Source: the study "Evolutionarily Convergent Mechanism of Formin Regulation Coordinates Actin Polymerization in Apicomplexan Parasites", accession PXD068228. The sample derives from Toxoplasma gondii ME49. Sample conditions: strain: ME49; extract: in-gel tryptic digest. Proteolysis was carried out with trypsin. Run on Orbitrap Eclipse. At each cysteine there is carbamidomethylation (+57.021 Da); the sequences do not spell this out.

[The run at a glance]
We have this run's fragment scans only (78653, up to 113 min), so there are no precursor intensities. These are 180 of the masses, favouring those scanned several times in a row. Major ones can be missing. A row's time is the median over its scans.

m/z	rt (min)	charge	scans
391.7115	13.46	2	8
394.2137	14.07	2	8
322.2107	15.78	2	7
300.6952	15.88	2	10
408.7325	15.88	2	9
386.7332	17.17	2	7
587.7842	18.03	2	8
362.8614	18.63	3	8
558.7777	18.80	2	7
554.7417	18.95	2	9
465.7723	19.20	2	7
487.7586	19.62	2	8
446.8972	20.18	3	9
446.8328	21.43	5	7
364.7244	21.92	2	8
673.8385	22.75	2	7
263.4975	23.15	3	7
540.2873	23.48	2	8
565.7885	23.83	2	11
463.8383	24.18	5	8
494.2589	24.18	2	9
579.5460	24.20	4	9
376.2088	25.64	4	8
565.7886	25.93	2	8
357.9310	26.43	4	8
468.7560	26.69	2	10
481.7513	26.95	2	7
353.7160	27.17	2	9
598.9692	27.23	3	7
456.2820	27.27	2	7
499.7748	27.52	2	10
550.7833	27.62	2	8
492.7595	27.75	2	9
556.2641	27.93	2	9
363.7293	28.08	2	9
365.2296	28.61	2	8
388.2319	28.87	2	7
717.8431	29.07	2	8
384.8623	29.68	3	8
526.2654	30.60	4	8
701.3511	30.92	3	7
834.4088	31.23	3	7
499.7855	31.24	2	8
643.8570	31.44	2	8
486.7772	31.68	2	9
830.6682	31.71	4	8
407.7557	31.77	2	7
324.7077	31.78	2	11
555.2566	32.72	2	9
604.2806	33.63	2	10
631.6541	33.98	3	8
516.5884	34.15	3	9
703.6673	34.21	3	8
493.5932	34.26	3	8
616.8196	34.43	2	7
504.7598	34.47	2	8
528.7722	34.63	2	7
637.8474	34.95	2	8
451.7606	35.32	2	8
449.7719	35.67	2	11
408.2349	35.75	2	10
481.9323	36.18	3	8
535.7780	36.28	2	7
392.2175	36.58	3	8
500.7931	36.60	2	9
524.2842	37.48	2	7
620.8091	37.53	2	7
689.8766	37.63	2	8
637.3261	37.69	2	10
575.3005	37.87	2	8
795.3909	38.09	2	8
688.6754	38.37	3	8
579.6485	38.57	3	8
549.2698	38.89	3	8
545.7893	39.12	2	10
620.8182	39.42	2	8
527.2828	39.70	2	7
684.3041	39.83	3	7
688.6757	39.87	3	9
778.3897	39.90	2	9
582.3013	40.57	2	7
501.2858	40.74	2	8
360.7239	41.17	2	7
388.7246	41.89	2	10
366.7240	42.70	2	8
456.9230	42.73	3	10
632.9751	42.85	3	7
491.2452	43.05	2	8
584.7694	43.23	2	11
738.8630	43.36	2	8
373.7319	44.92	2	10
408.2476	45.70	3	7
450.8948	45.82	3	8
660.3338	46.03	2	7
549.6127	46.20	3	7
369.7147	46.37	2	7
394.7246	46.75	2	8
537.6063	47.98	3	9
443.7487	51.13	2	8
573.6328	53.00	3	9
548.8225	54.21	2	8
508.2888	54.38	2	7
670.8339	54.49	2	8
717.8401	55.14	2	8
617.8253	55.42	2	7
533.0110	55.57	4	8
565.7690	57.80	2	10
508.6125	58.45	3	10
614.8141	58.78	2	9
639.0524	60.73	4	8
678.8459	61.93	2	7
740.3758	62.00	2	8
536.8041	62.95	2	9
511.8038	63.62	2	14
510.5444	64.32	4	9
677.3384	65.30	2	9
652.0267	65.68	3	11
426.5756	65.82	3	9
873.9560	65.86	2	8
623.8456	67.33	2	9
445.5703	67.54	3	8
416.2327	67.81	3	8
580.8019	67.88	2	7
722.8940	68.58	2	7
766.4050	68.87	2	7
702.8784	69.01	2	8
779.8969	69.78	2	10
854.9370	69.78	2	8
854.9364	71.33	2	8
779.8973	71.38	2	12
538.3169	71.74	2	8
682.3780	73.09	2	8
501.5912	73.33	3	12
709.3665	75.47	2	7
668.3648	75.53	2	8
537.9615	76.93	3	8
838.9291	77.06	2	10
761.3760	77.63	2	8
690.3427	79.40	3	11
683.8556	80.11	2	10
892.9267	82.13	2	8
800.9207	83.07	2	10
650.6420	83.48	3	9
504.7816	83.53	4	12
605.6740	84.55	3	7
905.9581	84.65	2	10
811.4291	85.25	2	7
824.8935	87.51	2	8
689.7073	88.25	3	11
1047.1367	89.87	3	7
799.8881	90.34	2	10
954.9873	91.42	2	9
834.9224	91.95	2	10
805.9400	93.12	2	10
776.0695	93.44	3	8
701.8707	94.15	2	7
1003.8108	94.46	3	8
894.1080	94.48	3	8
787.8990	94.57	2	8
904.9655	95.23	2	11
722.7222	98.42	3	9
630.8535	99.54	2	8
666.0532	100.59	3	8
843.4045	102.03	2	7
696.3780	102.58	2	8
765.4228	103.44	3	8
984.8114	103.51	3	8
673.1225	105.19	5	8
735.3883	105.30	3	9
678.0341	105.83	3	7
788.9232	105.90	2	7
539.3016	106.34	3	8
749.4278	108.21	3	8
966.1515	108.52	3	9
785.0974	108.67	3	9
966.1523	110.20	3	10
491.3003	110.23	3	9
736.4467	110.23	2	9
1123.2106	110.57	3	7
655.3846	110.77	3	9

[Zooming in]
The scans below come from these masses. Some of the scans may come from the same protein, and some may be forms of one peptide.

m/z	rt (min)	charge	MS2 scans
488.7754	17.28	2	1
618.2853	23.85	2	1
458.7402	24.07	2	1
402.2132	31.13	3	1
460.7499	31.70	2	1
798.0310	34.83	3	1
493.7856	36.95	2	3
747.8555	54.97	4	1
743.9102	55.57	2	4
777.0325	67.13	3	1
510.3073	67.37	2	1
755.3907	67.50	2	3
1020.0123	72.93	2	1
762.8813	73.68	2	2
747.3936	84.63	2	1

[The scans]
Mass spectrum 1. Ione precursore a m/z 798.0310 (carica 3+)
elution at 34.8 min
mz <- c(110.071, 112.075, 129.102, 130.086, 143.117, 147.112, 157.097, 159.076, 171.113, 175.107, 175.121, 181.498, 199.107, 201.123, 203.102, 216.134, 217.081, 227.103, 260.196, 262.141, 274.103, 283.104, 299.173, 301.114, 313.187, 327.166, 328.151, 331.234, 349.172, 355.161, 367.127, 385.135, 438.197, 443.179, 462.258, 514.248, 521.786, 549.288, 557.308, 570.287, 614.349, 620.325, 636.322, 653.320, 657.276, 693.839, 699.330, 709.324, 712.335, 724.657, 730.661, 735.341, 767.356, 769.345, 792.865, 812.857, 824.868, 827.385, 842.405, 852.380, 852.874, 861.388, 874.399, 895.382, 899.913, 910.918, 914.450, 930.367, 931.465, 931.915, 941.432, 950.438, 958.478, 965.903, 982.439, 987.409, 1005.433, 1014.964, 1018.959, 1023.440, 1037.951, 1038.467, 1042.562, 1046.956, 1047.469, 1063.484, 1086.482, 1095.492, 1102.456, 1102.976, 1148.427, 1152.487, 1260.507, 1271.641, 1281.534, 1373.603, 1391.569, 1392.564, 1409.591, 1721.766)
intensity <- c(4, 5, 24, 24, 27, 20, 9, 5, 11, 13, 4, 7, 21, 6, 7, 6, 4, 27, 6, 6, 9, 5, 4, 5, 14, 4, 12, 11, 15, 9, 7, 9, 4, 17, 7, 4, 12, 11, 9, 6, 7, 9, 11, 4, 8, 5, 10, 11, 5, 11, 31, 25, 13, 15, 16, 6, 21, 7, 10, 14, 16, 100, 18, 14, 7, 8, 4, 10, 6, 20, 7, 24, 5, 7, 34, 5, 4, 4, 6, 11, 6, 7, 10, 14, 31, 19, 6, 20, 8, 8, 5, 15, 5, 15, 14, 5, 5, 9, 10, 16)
What each peak is: 147.112 -> y1 +K | 262.141 -> y2 +D | 349.172 -> y3 +S | 462.258 -> y4 +L | 549.288 -> y5 +S | 620.325 -> y6 +A | 735.341 -> y7 +D | 895.382 -> y8 +C | 1023.440 -> y9 +Q | 1152.487 -> y10 +E | 1281.534 -> y11 +E | 1409.591 -> y12 +Q | 769.345 -> y13^2 +K | 812.857 -> y14^2 +S | 1721.766 -> y15 +P | 861.388 -> y15^2 | 910.918 -> y16^2 +V | 1018.959 -> y18^2 +DT | 1047.469 -> y19^2 +G | 171.113 -> b2 +GL | 299.173 -> b3 +Q | 129.102 -> y1-18 | 130.086 -> y1-17 | 1005.433 -> y9-18 | 1391.569 -> y12-18 | 1392.564 -> y12-17 | 852.380 -> y15-18^2 | 852.874 -> y15-17^2 | 1038.467 -> y19-18^2 | 1102.976 -> y20-17^2 | 653.320 -> b7-18 | 143.117 -> a2 | 274.103 -> int. GDT | 301.114 -> int. QGD | 313.187 -> int. PSK | 570.287 -> int. PSKQE | 699.330 -> int. PSKQEE
Peptide: GLQGDTVPSKQEEQCDASLSDK
Estimated confidence: fairly confident, 90%

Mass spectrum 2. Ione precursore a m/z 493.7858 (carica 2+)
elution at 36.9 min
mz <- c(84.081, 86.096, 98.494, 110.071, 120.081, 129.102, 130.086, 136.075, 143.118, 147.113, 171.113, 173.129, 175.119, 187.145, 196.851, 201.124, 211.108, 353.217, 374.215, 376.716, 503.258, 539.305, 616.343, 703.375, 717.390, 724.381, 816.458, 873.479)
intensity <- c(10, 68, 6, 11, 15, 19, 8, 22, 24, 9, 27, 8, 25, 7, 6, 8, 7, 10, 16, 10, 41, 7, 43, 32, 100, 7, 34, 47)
What each peak is: 175.119 -> y1 +R | 374.215 -> y3 +AQ | 503.258 -> y4 +E | 616.343 -> y5 +I | 717.390 -> y6 +T | 816.458 -> y7 +V | 873.479 -> y8 +G | 171.113 -> b2 +LG | 353.217 -> b4-18 | 143.118 -> a2 | 173.129 -> int. VT-28 | 201.124 -> int. VT | 86.096 -> immonium L/I
Peptide: LGVTIEAQR
Estimated confidence: confident, 99%

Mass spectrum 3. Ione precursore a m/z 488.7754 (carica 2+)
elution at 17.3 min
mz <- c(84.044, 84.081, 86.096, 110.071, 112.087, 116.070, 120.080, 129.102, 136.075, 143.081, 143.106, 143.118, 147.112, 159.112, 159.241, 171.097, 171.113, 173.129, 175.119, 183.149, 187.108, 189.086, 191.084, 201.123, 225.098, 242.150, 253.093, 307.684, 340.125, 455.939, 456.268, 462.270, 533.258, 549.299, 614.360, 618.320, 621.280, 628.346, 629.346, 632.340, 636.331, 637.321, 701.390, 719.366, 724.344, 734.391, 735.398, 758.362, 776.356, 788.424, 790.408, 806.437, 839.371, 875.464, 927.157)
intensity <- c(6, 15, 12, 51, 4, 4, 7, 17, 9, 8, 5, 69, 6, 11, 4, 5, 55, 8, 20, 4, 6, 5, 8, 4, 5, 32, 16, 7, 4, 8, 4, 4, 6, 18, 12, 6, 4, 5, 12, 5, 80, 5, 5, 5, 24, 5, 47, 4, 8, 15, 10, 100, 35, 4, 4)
What each peak is: 175.119 -> y1 +R | 462.270 -> y4 +TVS | 549.299 -> y5 +S | 636.331 -> y6 +S | 735.398 -> y7 +V | 806.437 -> y8 +A | 171.113 -> b2 +AV | 242.150 -> b3 +A | 618.320 -> y6-18 | 788.424 -> y8-18 | 143.118 -> a2 | 159.112 -> int. VS-28 | 173.129 -> int. TV-28 | 187.108 -> int. VS | 189.086 -> int. ST | 201.123 -> int. TV | 112.087 -> immonium R-17
Peptide: AVAVSSTVSR
Estimated confidence: confident, 99%

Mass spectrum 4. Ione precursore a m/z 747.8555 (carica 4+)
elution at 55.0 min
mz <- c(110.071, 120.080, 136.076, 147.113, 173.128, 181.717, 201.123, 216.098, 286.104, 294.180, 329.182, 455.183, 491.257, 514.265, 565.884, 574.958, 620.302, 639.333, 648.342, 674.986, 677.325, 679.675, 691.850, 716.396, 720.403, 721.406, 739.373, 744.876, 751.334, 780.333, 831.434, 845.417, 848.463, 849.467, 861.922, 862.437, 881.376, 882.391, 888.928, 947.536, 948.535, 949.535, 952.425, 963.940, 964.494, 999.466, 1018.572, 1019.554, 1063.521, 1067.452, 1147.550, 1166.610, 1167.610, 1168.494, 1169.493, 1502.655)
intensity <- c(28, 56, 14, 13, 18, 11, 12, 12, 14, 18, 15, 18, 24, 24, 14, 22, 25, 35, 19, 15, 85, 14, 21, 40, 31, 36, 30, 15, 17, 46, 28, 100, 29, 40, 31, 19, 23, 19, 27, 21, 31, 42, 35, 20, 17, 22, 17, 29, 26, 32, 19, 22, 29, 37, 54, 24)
What each peak is: 491.257 -> y4 | 620.302 -> y5 +E | 780.333 -> y6 +C | 881.376 -> y7 +T | 952.425 -> y8 +A | 1067.452 -> y9 +D | 1168.494 -> y10 +T | 751.334 -> y13^2 +PHV | 514.265 -> b4 | 677.325 -> b5 +Y | 845.417 -> b7 +PA | 1063.521 -> b9 +FA | 679.675 -> b18^3 | 1147.550 -> b10-17 | 691.850 -> b12-18^2 | 173.128 -> int. TV-28 | 201.123 -> int. TV | 110.071 -> immonium H | 120.080 -> immonium F | 136.076 -> immonium Y
Peptide: RLDEYPAFATVHSPHVTDATCESTQR
Estimated confidence: fairly confident, 90%

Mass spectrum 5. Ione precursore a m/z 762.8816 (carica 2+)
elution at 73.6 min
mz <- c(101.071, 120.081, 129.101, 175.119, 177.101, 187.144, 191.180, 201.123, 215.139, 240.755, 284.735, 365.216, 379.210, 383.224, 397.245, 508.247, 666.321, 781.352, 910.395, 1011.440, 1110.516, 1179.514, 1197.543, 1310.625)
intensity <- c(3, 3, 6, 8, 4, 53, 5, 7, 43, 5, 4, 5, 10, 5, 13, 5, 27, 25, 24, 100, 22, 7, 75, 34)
What each peak is: 175.119 -> y1 +R | 379.210 -> y3 +GF | 508.247 -> y4 +E | 666.321 -> y6 +SA | 781.352 -> y7 +D | 910.395 -> y8 +E | 1011.440 -> y9 +T | 1110.516 -> y10 +V | 1197.543 -> y11 +S | 1310.625 -> y12 +L | 215.139 -> b2 +TL | 1179.514 -> y11-18 | 397.245 -> b4-18 | 187.144 -> a2 | 201.123 -> int. LS | 120.081 -> immonium F
Peptide: TLLSVTEDSAEGFR
Estimated confidence: confident, 99%

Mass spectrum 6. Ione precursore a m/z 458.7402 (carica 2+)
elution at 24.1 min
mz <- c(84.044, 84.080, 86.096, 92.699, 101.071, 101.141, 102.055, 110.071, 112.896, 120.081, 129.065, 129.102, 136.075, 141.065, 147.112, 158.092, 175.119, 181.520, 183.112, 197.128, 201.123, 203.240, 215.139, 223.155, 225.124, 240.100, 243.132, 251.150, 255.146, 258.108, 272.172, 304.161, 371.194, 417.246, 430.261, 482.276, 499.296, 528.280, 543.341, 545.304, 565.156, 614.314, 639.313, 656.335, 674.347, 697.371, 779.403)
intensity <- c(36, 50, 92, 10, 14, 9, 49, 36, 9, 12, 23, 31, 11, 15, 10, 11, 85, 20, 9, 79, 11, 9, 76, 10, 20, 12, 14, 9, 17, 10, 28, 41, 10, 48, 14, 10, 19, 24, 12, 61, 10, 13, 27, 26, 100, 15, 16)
What each peak is: 175.119 -> y1 +R | 304.161 -> y2 +E | 417.246 -> y3 +L | 545.304 -> y4 +Q | 674.347 -> y5 +E | 243.132 -> b2 +EL | 158.092 -> y1-17 | 528.280 -> y4-17 | 656.335 -> y5-18 | 225.124 -> b2-18 | 102.055 -> a1 | 215.139 -> a2 | 240.100 -> int. EQ-18 | 258.108 -> int. EQ | 371.194 -> int. LEQ | 84.044 -> immonium E-18 | 86.096 -> immonium L/I | 101.071 -> immonium Q
Peptide: ELEQLER
Estimated confidence: confident, 98%

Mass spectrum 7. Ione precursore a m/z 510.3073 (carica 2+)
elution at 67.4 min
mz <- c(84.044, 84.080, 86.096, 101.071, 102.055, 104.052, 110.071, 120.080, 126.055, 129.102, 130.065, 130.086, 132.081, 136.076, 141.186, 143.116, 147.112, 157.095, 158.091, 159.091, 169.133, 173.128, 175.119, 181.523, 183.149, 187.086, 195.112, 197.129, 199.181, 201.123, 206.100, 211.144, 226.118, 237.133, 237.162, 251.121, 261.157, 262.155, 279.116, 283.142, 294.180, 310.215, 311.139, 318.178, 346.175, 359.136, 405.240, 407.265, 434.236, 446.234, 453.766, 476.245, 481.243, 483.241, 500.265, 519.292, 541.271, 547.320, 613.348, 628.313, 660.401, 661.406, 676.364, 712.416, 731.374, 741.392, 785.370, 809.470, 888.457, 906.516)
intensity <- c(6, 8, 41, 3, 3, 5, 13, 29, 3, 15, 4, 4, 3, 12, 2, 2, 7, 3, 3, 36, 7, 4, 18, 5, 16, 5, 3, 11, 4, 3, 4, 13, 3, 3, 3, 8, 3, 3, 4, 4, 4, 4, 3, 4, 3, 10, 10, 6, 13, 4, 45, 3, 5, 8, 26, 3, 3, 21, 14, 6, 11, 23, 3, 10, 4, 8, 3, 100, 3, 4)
What each peak is: 175.119 -> y1 +R | 500.265 -> y4 +PPM | 613.348 -> y5 +L | 712.416 -> y6 +V | 809.470 -> y7 +P | 405.240 -> y7^2 | 906.516 -> y8 +P | 453.766 -> y8^2 | 211.144 -> b2 +LP | 407.265 -> b4 +PV | 158.091 -> y1-17 | 483.241 -> y4-17 | 183.149 -> a2 | 169.133 -> int. PV-28 | 195.112 -> int. PP | 197.129 -> int. PV | 294.180 -> int. PPV | 86.096 -> immonium L/I | 104.052 -> immonium M
Peptide: LPPVLPPMR
Estimated confidence: confident, 99%

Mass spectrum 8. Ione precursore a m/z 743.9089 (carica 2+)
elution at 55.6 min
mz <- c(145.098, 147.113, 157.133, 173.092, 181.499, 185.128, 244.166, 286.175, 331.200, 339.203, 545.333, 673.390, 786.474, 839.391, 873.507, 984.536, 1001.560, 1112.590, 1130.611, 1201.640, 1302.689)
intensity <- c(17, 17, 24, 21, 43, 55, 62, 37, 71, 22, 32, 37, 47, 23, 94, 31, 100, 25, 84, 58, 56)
What each peak is: 147.113 -> y1 +K | 244.166 -> y2 +P | 331.200 -> y3 +S | 545.333 -> y5 +TL | 673.390 -> y6 +Q | 786.474 -> y7 +L | 873.507 -> y8 +S | 1001.560 -> y9 +Q | 1130.611 -> y10 +E | 1201.640 -> y11 +A | 1302.689 -> y12 +T | 185.128 -> b2 +IA | 286.175 -> b3 +T | 984.536 -> y9-17 | 1112.590 -> y10-18 | 339.203 -> b4-18 | 157.133 -> a2 | 145.098 -> int. AT-28 | 173.092 -> int. AT
Peptide: IATAEQSLQTLSPK
Estimated confidence: confident, 99%

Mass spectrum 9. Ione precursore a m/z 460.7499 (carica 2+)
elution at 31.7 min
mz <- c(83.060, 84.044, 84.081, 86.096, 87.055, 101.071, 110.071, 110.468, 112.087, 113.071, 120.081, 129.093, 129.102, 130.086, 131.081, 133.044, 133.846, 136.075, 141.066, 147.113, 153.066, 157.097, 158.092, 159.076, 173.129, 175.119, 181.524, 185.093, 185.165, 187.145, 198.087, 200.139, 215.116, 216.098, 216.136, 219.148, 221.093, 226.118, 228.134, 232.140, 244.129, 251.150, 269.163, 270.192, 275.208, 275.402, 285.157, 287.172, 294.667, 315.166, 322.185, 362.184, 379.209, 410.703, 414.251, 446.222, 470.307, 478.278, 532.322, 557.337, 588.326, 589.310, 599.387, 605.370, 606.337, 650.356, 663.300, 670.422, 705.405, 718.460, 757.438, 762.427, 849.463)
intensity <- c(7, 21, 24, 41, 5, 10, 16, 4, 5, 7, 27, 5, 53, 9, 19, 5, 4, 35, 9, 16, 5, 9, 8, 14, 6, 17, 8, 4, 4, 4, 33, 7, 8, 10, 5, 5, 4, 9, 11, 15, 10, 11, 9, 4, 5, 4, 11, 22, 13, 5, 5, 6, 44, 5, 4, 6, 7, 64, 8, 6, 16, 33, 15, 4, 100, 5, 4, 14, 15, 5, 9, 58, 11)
What each peak is: 175.119 -> y1 +R | 232.140 -> y2 +G | 379.209 -> y3 +F | 478.278 -> y4 +V | 606.337 -> y5 +Q | 705.405 -> y6 +V | 762.427 -> y7 +G | 849.463 -> y8 +S | 159.076 -> b2 +AS | 216.098 -> b3 +G | 315.166 -> b4 +V | 158.092 -> y1-17 | 215.116 -> y2-17 | 362.184 -> y3-17 | 589.310 -> y5-17 | 141.066 -> b2-18 | 198.087 -> b3-18 | 131.081 -> a2 | 287.172 -> a4 | 129.102 -> int. GV-28 | 157.097 -> int. GV | 200.139 -> int. VQ-28 | 226.118 -> int. SGV-18 | 228.134 -> int. VQ | 244.129 -> int. SGV | 285.157 -> int. GVQ | 84.044 -> immonium Q-17 | 101.071 -> immonium Q | 112.087 -> immonium R-17 | 120.081 -> immonium F
Peptide: ASGVQVFGR
Estimated confidence: confident, 99%

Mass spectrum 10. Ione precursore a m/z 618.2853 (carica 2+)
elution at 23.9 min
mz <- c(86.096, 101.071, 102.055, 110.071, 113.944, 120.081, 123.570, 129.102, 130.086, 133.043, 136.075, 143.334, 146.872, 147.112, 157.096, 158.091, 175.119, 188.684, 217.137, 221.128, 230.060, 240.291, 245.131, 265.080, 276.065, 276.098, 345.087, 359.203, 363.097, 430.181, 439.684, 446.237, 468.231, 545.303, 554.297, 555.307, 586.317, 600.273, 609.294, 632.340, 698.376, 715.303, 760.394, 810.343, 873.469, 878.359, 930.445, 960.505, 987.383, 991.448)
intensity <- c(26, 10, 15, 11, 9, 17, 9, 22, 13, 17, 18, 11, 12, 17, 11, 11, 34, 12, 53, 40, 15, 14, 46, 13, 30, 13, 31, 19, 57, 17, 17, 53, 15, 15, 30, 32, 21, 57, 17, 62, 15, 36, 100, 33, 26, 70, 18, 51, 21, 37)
What each peak is: 175.119 -> y1 +R | 359.203 -> y3 +PS | 446.237 -> y4 +S | 545.303 -> y5 +V | 632.340 -> y6 +S | 760.394 -> y7 +Q | 873.469 -> y8 +L | 960.505 -> y9 +S | 276.065 -> b2 +CD | 363.097 -> b3 +S | 158.091 -> y1-17 | 345.087 -> b3-18 | 133.043 -> a1 | 86.096 -> immonium L/I | 101.071 -> immonium Q
Peptide: CDSLQSVSPSR
Estimated confidence: fairly confident, 90%

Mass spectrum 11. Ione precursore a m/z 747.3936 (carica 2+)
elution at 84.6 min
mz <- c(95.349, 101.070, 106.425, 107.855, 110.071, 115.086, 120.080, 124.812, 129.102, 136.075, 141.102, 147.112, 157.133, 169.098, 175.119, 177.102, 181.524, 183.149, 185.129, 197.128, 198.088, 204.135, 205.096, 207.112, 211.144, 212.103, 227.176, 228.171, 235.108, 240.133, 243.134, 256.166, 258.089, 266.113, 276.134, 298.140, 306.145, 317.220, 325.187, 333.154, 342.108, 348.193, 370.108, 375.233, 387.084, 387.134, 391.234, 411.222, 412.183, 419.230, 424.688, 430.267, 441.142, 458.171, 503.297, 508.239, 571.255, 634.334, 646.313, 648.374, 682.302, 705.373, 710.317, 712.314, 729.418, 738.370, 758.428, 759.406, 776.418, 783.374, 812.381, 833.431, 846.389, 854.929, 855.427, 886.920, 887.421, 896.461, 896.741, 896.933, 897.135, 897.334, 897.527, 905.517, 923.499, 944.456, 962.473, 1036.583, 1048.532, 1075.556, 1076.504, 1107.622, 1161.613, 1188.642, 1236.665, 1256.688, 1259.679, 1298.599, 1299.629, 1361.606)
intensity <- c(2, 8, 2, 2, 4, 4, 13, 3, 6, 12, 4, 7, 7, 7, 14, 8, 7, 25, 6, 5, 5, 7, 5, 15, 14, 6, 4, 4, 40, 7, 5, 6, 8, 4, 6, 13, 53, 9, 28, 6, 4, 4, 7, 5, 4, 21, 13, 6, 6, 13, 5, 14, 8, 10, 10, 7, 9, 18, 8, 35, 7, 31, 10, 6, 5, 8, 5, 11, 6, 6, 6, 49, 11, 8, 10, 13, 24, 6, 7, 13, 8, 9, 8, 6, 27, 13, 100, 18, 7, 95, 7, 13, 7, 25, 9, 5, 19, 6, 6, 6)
What each peak is: 175.119 -> y1 +R | 375.233 -> y3 +TV | 503.297 -> y4 +Q | 634.334 -> y5 +M | 705.373 -> y6 +A | 833.431 -> y7 +Q | 962.473 -> y8 +E | 1075.556 -> y9 +L | 1188.642 -> y10 +L | 1259.679 -> y11 +A | 235.108 -> b2 +YA | 306.145 -> b3 +A | 419.230 -> b4 +L | 944.456 -> y8-18 | 207.112 -> a2 | 391.234 -> a4 | 157.133 -> int. AL-28 | 185.129 -> int. AL | 227.176 -> int. LL | 243.134 -> int. LE | 256.166 -> int. AAL | 101.070 -> immonium Q | 136.075 -> immonium Y
Peptide: YAALLEQAMQTVR
Estimated confidence: confident, 99%
Probable co-eluting peptide: CPEALFQPSFLGK (2+), giving 147.112 -> y1 | 204.135 -> y2 | 258.089 -> b2 | 317.220 -> y3 | 387.134 -> b3 | 458.171 -> b4 | 571.255 -> b5 | 648.374 -> y6 | 923.499 -> y8 | 1036.583 -> y9 | 1107.622 -> y10 | 1236.665 -> y11

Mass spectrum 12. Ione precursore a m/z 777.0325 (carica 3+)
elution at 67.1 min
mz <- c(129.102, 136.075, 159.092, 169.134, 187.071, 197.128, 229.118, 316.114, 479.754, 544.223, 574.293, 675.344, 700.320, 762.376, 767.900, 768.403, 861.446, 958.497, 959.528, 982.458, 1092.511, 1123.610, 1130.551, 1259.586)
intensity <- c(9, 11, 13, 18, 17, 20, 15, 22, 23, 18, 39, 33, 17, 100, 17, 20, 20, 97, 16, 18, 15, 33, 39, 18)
What each peak is: 574.293 -> y5 | 675.344 -> y6 +T | 762.376 -> y7 +S | 861.446 -> y8 +V | 958.497 -> y9 +P | 479.754 -> y9^2 | 1130.551 -> y11 +GD | 1259.586 -> y12 +E | 187.071 -> b2 +AD | 316.114 -> b3 +E | 544.223 -> b5 +VE | 700.320 -> b7 +GV | 169.134 -> int. PV-28 | 197.128 -> int. PV | 229.118 -> int. EV
Peptide: ADEVEGVEIQEGDPVSTGVENR
Estimated confidence: confident, 99%

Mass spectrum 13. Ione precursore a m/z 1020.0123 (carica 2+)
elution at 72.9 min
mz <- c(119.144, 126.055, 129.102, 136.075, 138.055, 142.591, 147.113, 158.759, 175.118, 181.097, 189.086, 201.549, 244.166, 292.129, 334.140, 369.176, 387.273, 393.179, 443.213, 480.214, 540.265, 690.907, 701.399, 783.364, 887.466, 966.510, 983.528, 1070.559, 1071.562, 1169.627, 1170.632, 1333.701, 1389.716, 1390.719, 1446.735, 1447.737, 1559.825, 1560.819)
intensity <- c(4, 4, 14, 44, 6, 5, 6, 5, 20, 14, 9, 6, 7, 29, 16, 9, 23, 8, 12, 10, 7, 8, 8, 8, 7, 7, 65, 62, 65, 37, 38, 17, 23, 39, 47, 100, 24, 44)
What each peak is: 175.118 -> y1 +R | 387.273 -> y3 +VL | 701.399 -> y6 +QAD | 983.528 -> y9 +PGQ | 1070.559 -> y10 +S | 1169.627 -> y11 +V | 1389.716 -> y13 +GY | 1446.735 -> y14 +G | 1559.825 -> y15 +L | 189.086 -> b2 +ST | 480.214 -> b4 +YQ | 966.510 -> y9-17 | 334.140 -> b3-18 | 292.129 -> int. YQ | 393.179 -> int. TYQ | 136.075 -> immonium Y | 1071.562 -> y10+i | 1170.632 -> y11+i | 1390.719 -> y13+i | 1560.819 -> y15+i
Peptide: STYQLGGYVSPGQQADVLR
Estimated confidence: confident, 99%

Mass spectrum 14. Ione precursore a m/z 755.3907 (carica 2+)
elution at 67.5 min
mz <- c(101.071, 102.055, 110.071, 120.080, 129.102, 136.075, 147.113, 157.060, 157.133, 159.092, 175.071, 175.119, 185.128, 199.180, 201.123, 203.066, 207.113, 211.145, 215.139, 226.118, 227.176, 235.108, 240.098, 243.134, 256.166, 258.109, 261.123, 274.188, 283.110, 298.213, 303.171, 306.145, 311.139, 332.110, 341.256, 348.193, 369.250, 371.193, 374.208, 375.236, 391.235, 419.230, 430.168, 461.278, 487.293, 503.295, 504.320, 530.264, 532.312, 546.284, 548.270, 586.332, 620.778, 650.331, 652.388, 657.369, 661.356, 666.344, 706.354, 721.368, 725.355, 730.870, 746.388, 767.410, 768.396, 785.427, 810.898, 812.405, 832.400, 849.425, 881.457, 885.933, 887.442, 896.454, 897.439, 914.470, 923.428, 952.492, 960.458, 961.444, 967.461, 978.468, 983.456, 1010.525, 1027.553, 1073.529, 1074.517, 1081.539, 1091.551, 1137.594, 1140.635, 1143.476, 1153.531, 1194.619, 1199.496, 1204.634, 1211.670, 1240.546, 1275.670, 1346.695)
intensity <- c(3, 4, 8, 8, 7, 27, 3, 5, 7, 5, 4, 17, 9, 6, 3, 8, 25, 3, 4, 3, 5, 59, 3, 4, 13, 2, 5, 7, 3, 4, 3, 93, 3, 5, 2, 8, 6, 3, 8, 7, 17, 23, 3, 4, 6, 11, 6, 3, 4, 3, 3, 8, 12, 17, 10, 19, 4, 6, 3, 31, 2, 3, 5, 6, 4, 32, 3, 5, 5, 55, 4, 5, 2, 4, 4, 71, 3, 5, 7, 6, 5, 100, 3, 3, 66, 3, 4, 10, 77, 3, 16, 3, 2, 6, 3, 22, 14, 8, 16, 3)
Compared with scan 11, the neutral mass is about 15.99 Da heavier. Recurring here: scan 11's b2, b3, b4, y1, y3 and y4. Shifted by that mass: scan 11's y5 to 650.331, y6 to 721.368, y7 to 849.425, y8 to 978.468, y9 to 1091.551.
What each peak is: 175.119 -> y1 +R | 274.188 -> y2 +V | 375.236 -> y3 +T | 503.295 -> y4 +Q | 650.331 -> y5 +M[+15.9949] | 721.368 -> y6 +A | 849.425 -> y7 +Q | 978.468 -> y8 +E | 1091.551 -> y9 +L | 546.284 -> y9^2 | 1204.634 -> y10 +L | 1275.670 -> y11 +A | 235.108 -> b2 +YA | 306.145 -> b3 +A | 419.230 -> b4 +L | 532.312 -> b5 +L | 661.356 -> b6 +E | 586.332 -> y5-64 | 657.369 -> y6-64 | 785.427 -> y7-64 | 832.400 -> y7-17 | 914.470 -> y8-64 | 960.458 -> y8-18 | 961.444 -> y8-17 | 1027.553 -> y9-64 | 1074.517 -> y9-17 | 1140.635 -> y10-64 | 1211.670 -> y11-64 | 207.113 -> a2 | 391.235 -> a4 | 504.320 -> a5 | 746.388 -> precursor-18^2 | 157.133 -> int. AL-28 | 185.128 -> int. AL | 199.180 -> int. LL-28 | 201.123 -> int. TV | 215.139 -> int. LE-28 | 227.176 -> int. LL | 240.098 -> int. EQ-18 | 243.134 -> int. LE | 256.166 -> int. AAL | 258.109 -> int. EQ | 298.213 -> int. ALL | 369.250 -> int. AALL | 371.193 -> int. LEQ | 101.071 -> immonium Q | 102.055 -> immonium E | 136.075 -> immonium Y
Peptide: YAALLEQAM[+15.9949]QTVR
Estimated confidence: confident, 99%
Probable co-eluting peptide: SDEYFYEHIEANDGAVHLR (3+), giving 203.066 -> b2 | 332.110 -> b3 | 652.388 -> y6 | 881.457 -> y8 | 952.492 -> y9 | 1081.539 -> y10 | 1194.619 -> y11

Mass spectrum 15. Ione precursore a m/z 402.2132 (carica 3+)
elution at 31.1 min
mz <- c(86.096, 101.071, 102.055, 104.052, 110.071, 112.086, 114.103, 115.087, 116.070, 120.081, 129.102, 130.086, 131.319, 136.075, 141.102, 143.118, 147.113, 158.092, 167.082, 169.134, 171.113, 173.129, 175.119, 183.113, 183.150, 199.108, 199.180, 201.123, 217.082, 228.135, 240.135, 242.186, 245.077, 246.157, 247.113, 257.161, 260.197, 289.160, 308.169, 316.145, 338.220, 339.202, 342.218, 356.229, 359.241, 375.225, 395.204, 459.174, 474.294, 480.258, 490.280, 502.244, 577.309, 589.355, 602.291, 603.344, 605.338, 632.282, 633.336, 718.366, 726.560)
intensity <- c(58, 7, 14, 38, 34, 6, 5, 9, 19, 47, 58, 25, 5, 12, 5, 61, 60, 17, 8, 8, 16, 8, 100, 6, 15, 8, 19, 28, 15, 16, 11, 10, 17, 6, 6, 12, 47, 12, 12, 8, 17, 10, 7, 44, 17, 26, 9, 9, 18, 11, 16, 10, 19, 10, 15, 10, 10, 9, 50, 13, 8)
What each peak is: 147.113 -> y1 +K | 260.197 -> y2 +I | 375.225 -> y3 +D | 474.294 -> y4 +V | 603.344 -> y5 +E | 718.366 -> y6 +D | 257.161 -> b2 +KQ | 356.229 -> b3 +V | 602.291 -> b5 +MD | 129.102 -> y1-18 | 130.086 -> y1-17 | 242.186 -> y2-18 | 240.135 -> b2-17 | 120.081 -> b2-18^2 | 338.220 -> b3-18 | 339.202 -> b3-17 | 459.174 -> int. DEVD | 86.096 -> immonium L/I | 101.071 -> immonium Q | 102.055 -> immonium E | 104.052 -> immonium M
Peptide: KQVMDEVDIK
Estimated confidence: confident, 99%

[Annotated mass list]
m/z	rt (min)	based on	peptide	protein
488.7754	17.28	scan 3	AVAVSSTVSR	RNA recognition motif 2 protein (S8EXT8)
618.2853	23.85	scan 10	CDSLQSVSPSR	RNA recognition motif 2 protein (S8EXT8)
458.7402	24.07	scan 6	ELEQLER	RNA recognition motif 2 protein (S8EXT8)
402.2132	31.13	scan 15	KQVMDEVDIK	RNA recognition motif 2 protein (S8EXT8)
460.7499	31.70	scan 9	ASGVQVFGR	RNA recognition motif 2 protein (S8EXT8)
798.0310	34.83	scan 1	GLQGDTVPSKQEEQCDASLSDK	RNA recognition motif 2 protein (S8EXT8)
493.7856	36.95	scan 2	LGVTIEAQR	RNA recognition motif 2 protein (S8EXT8)
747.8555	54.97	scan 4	RLDEYPAFATVHSPHVTDATCESTQR	RNA recognition motif 2 protein (S8EXT8)
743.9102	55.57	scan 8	IATAEQSLQTLSPK	Transmembrane protein (A0A125YJB2)
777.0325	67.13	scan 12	ADEVEGVEIQEGDPVSTGVENR	RNA recognition motif 2 protein (S8EXT8)
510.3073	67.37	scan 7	LPPVLPPMR	RNA recognition motif 2 protein (S8EXT8)
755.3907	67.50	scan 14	YAALLEQAM[+15.9949]QTVR	Transmembrane protein (A0A125YJB2)
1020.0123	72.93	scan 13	STYQLGGYVSPGQQADVLR	RNA recognition motif 2 protein (S8EXT8)
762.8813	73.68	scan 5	TLLSVTEDSAEGFR	RNA recognition motif 2 protein (S8EXT8)
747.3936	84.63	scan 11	YAALLEQAMQTVR	Transmembrane protein (A0A125YJB2)

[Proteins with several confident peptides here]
- Scans 1, 2, 3, 4, 5, 6, 7, 9, 10, 12, 13 and 15: 12 peptides of RNA recognition motif 2 protein (TGME49_313910, S8EXT8). These scans cover residues 102-108, 110-131, 305-364, 375-388, 395-420, 495-514, 699-708 and 860-868 of its 903 residues.
- Scans 8, 11 and 14: 2 peptides of Transmembrane protein (TGME49_314260, A0A125YJB2). These scans cover residues 112-124 and 134-147 of its 213 residues.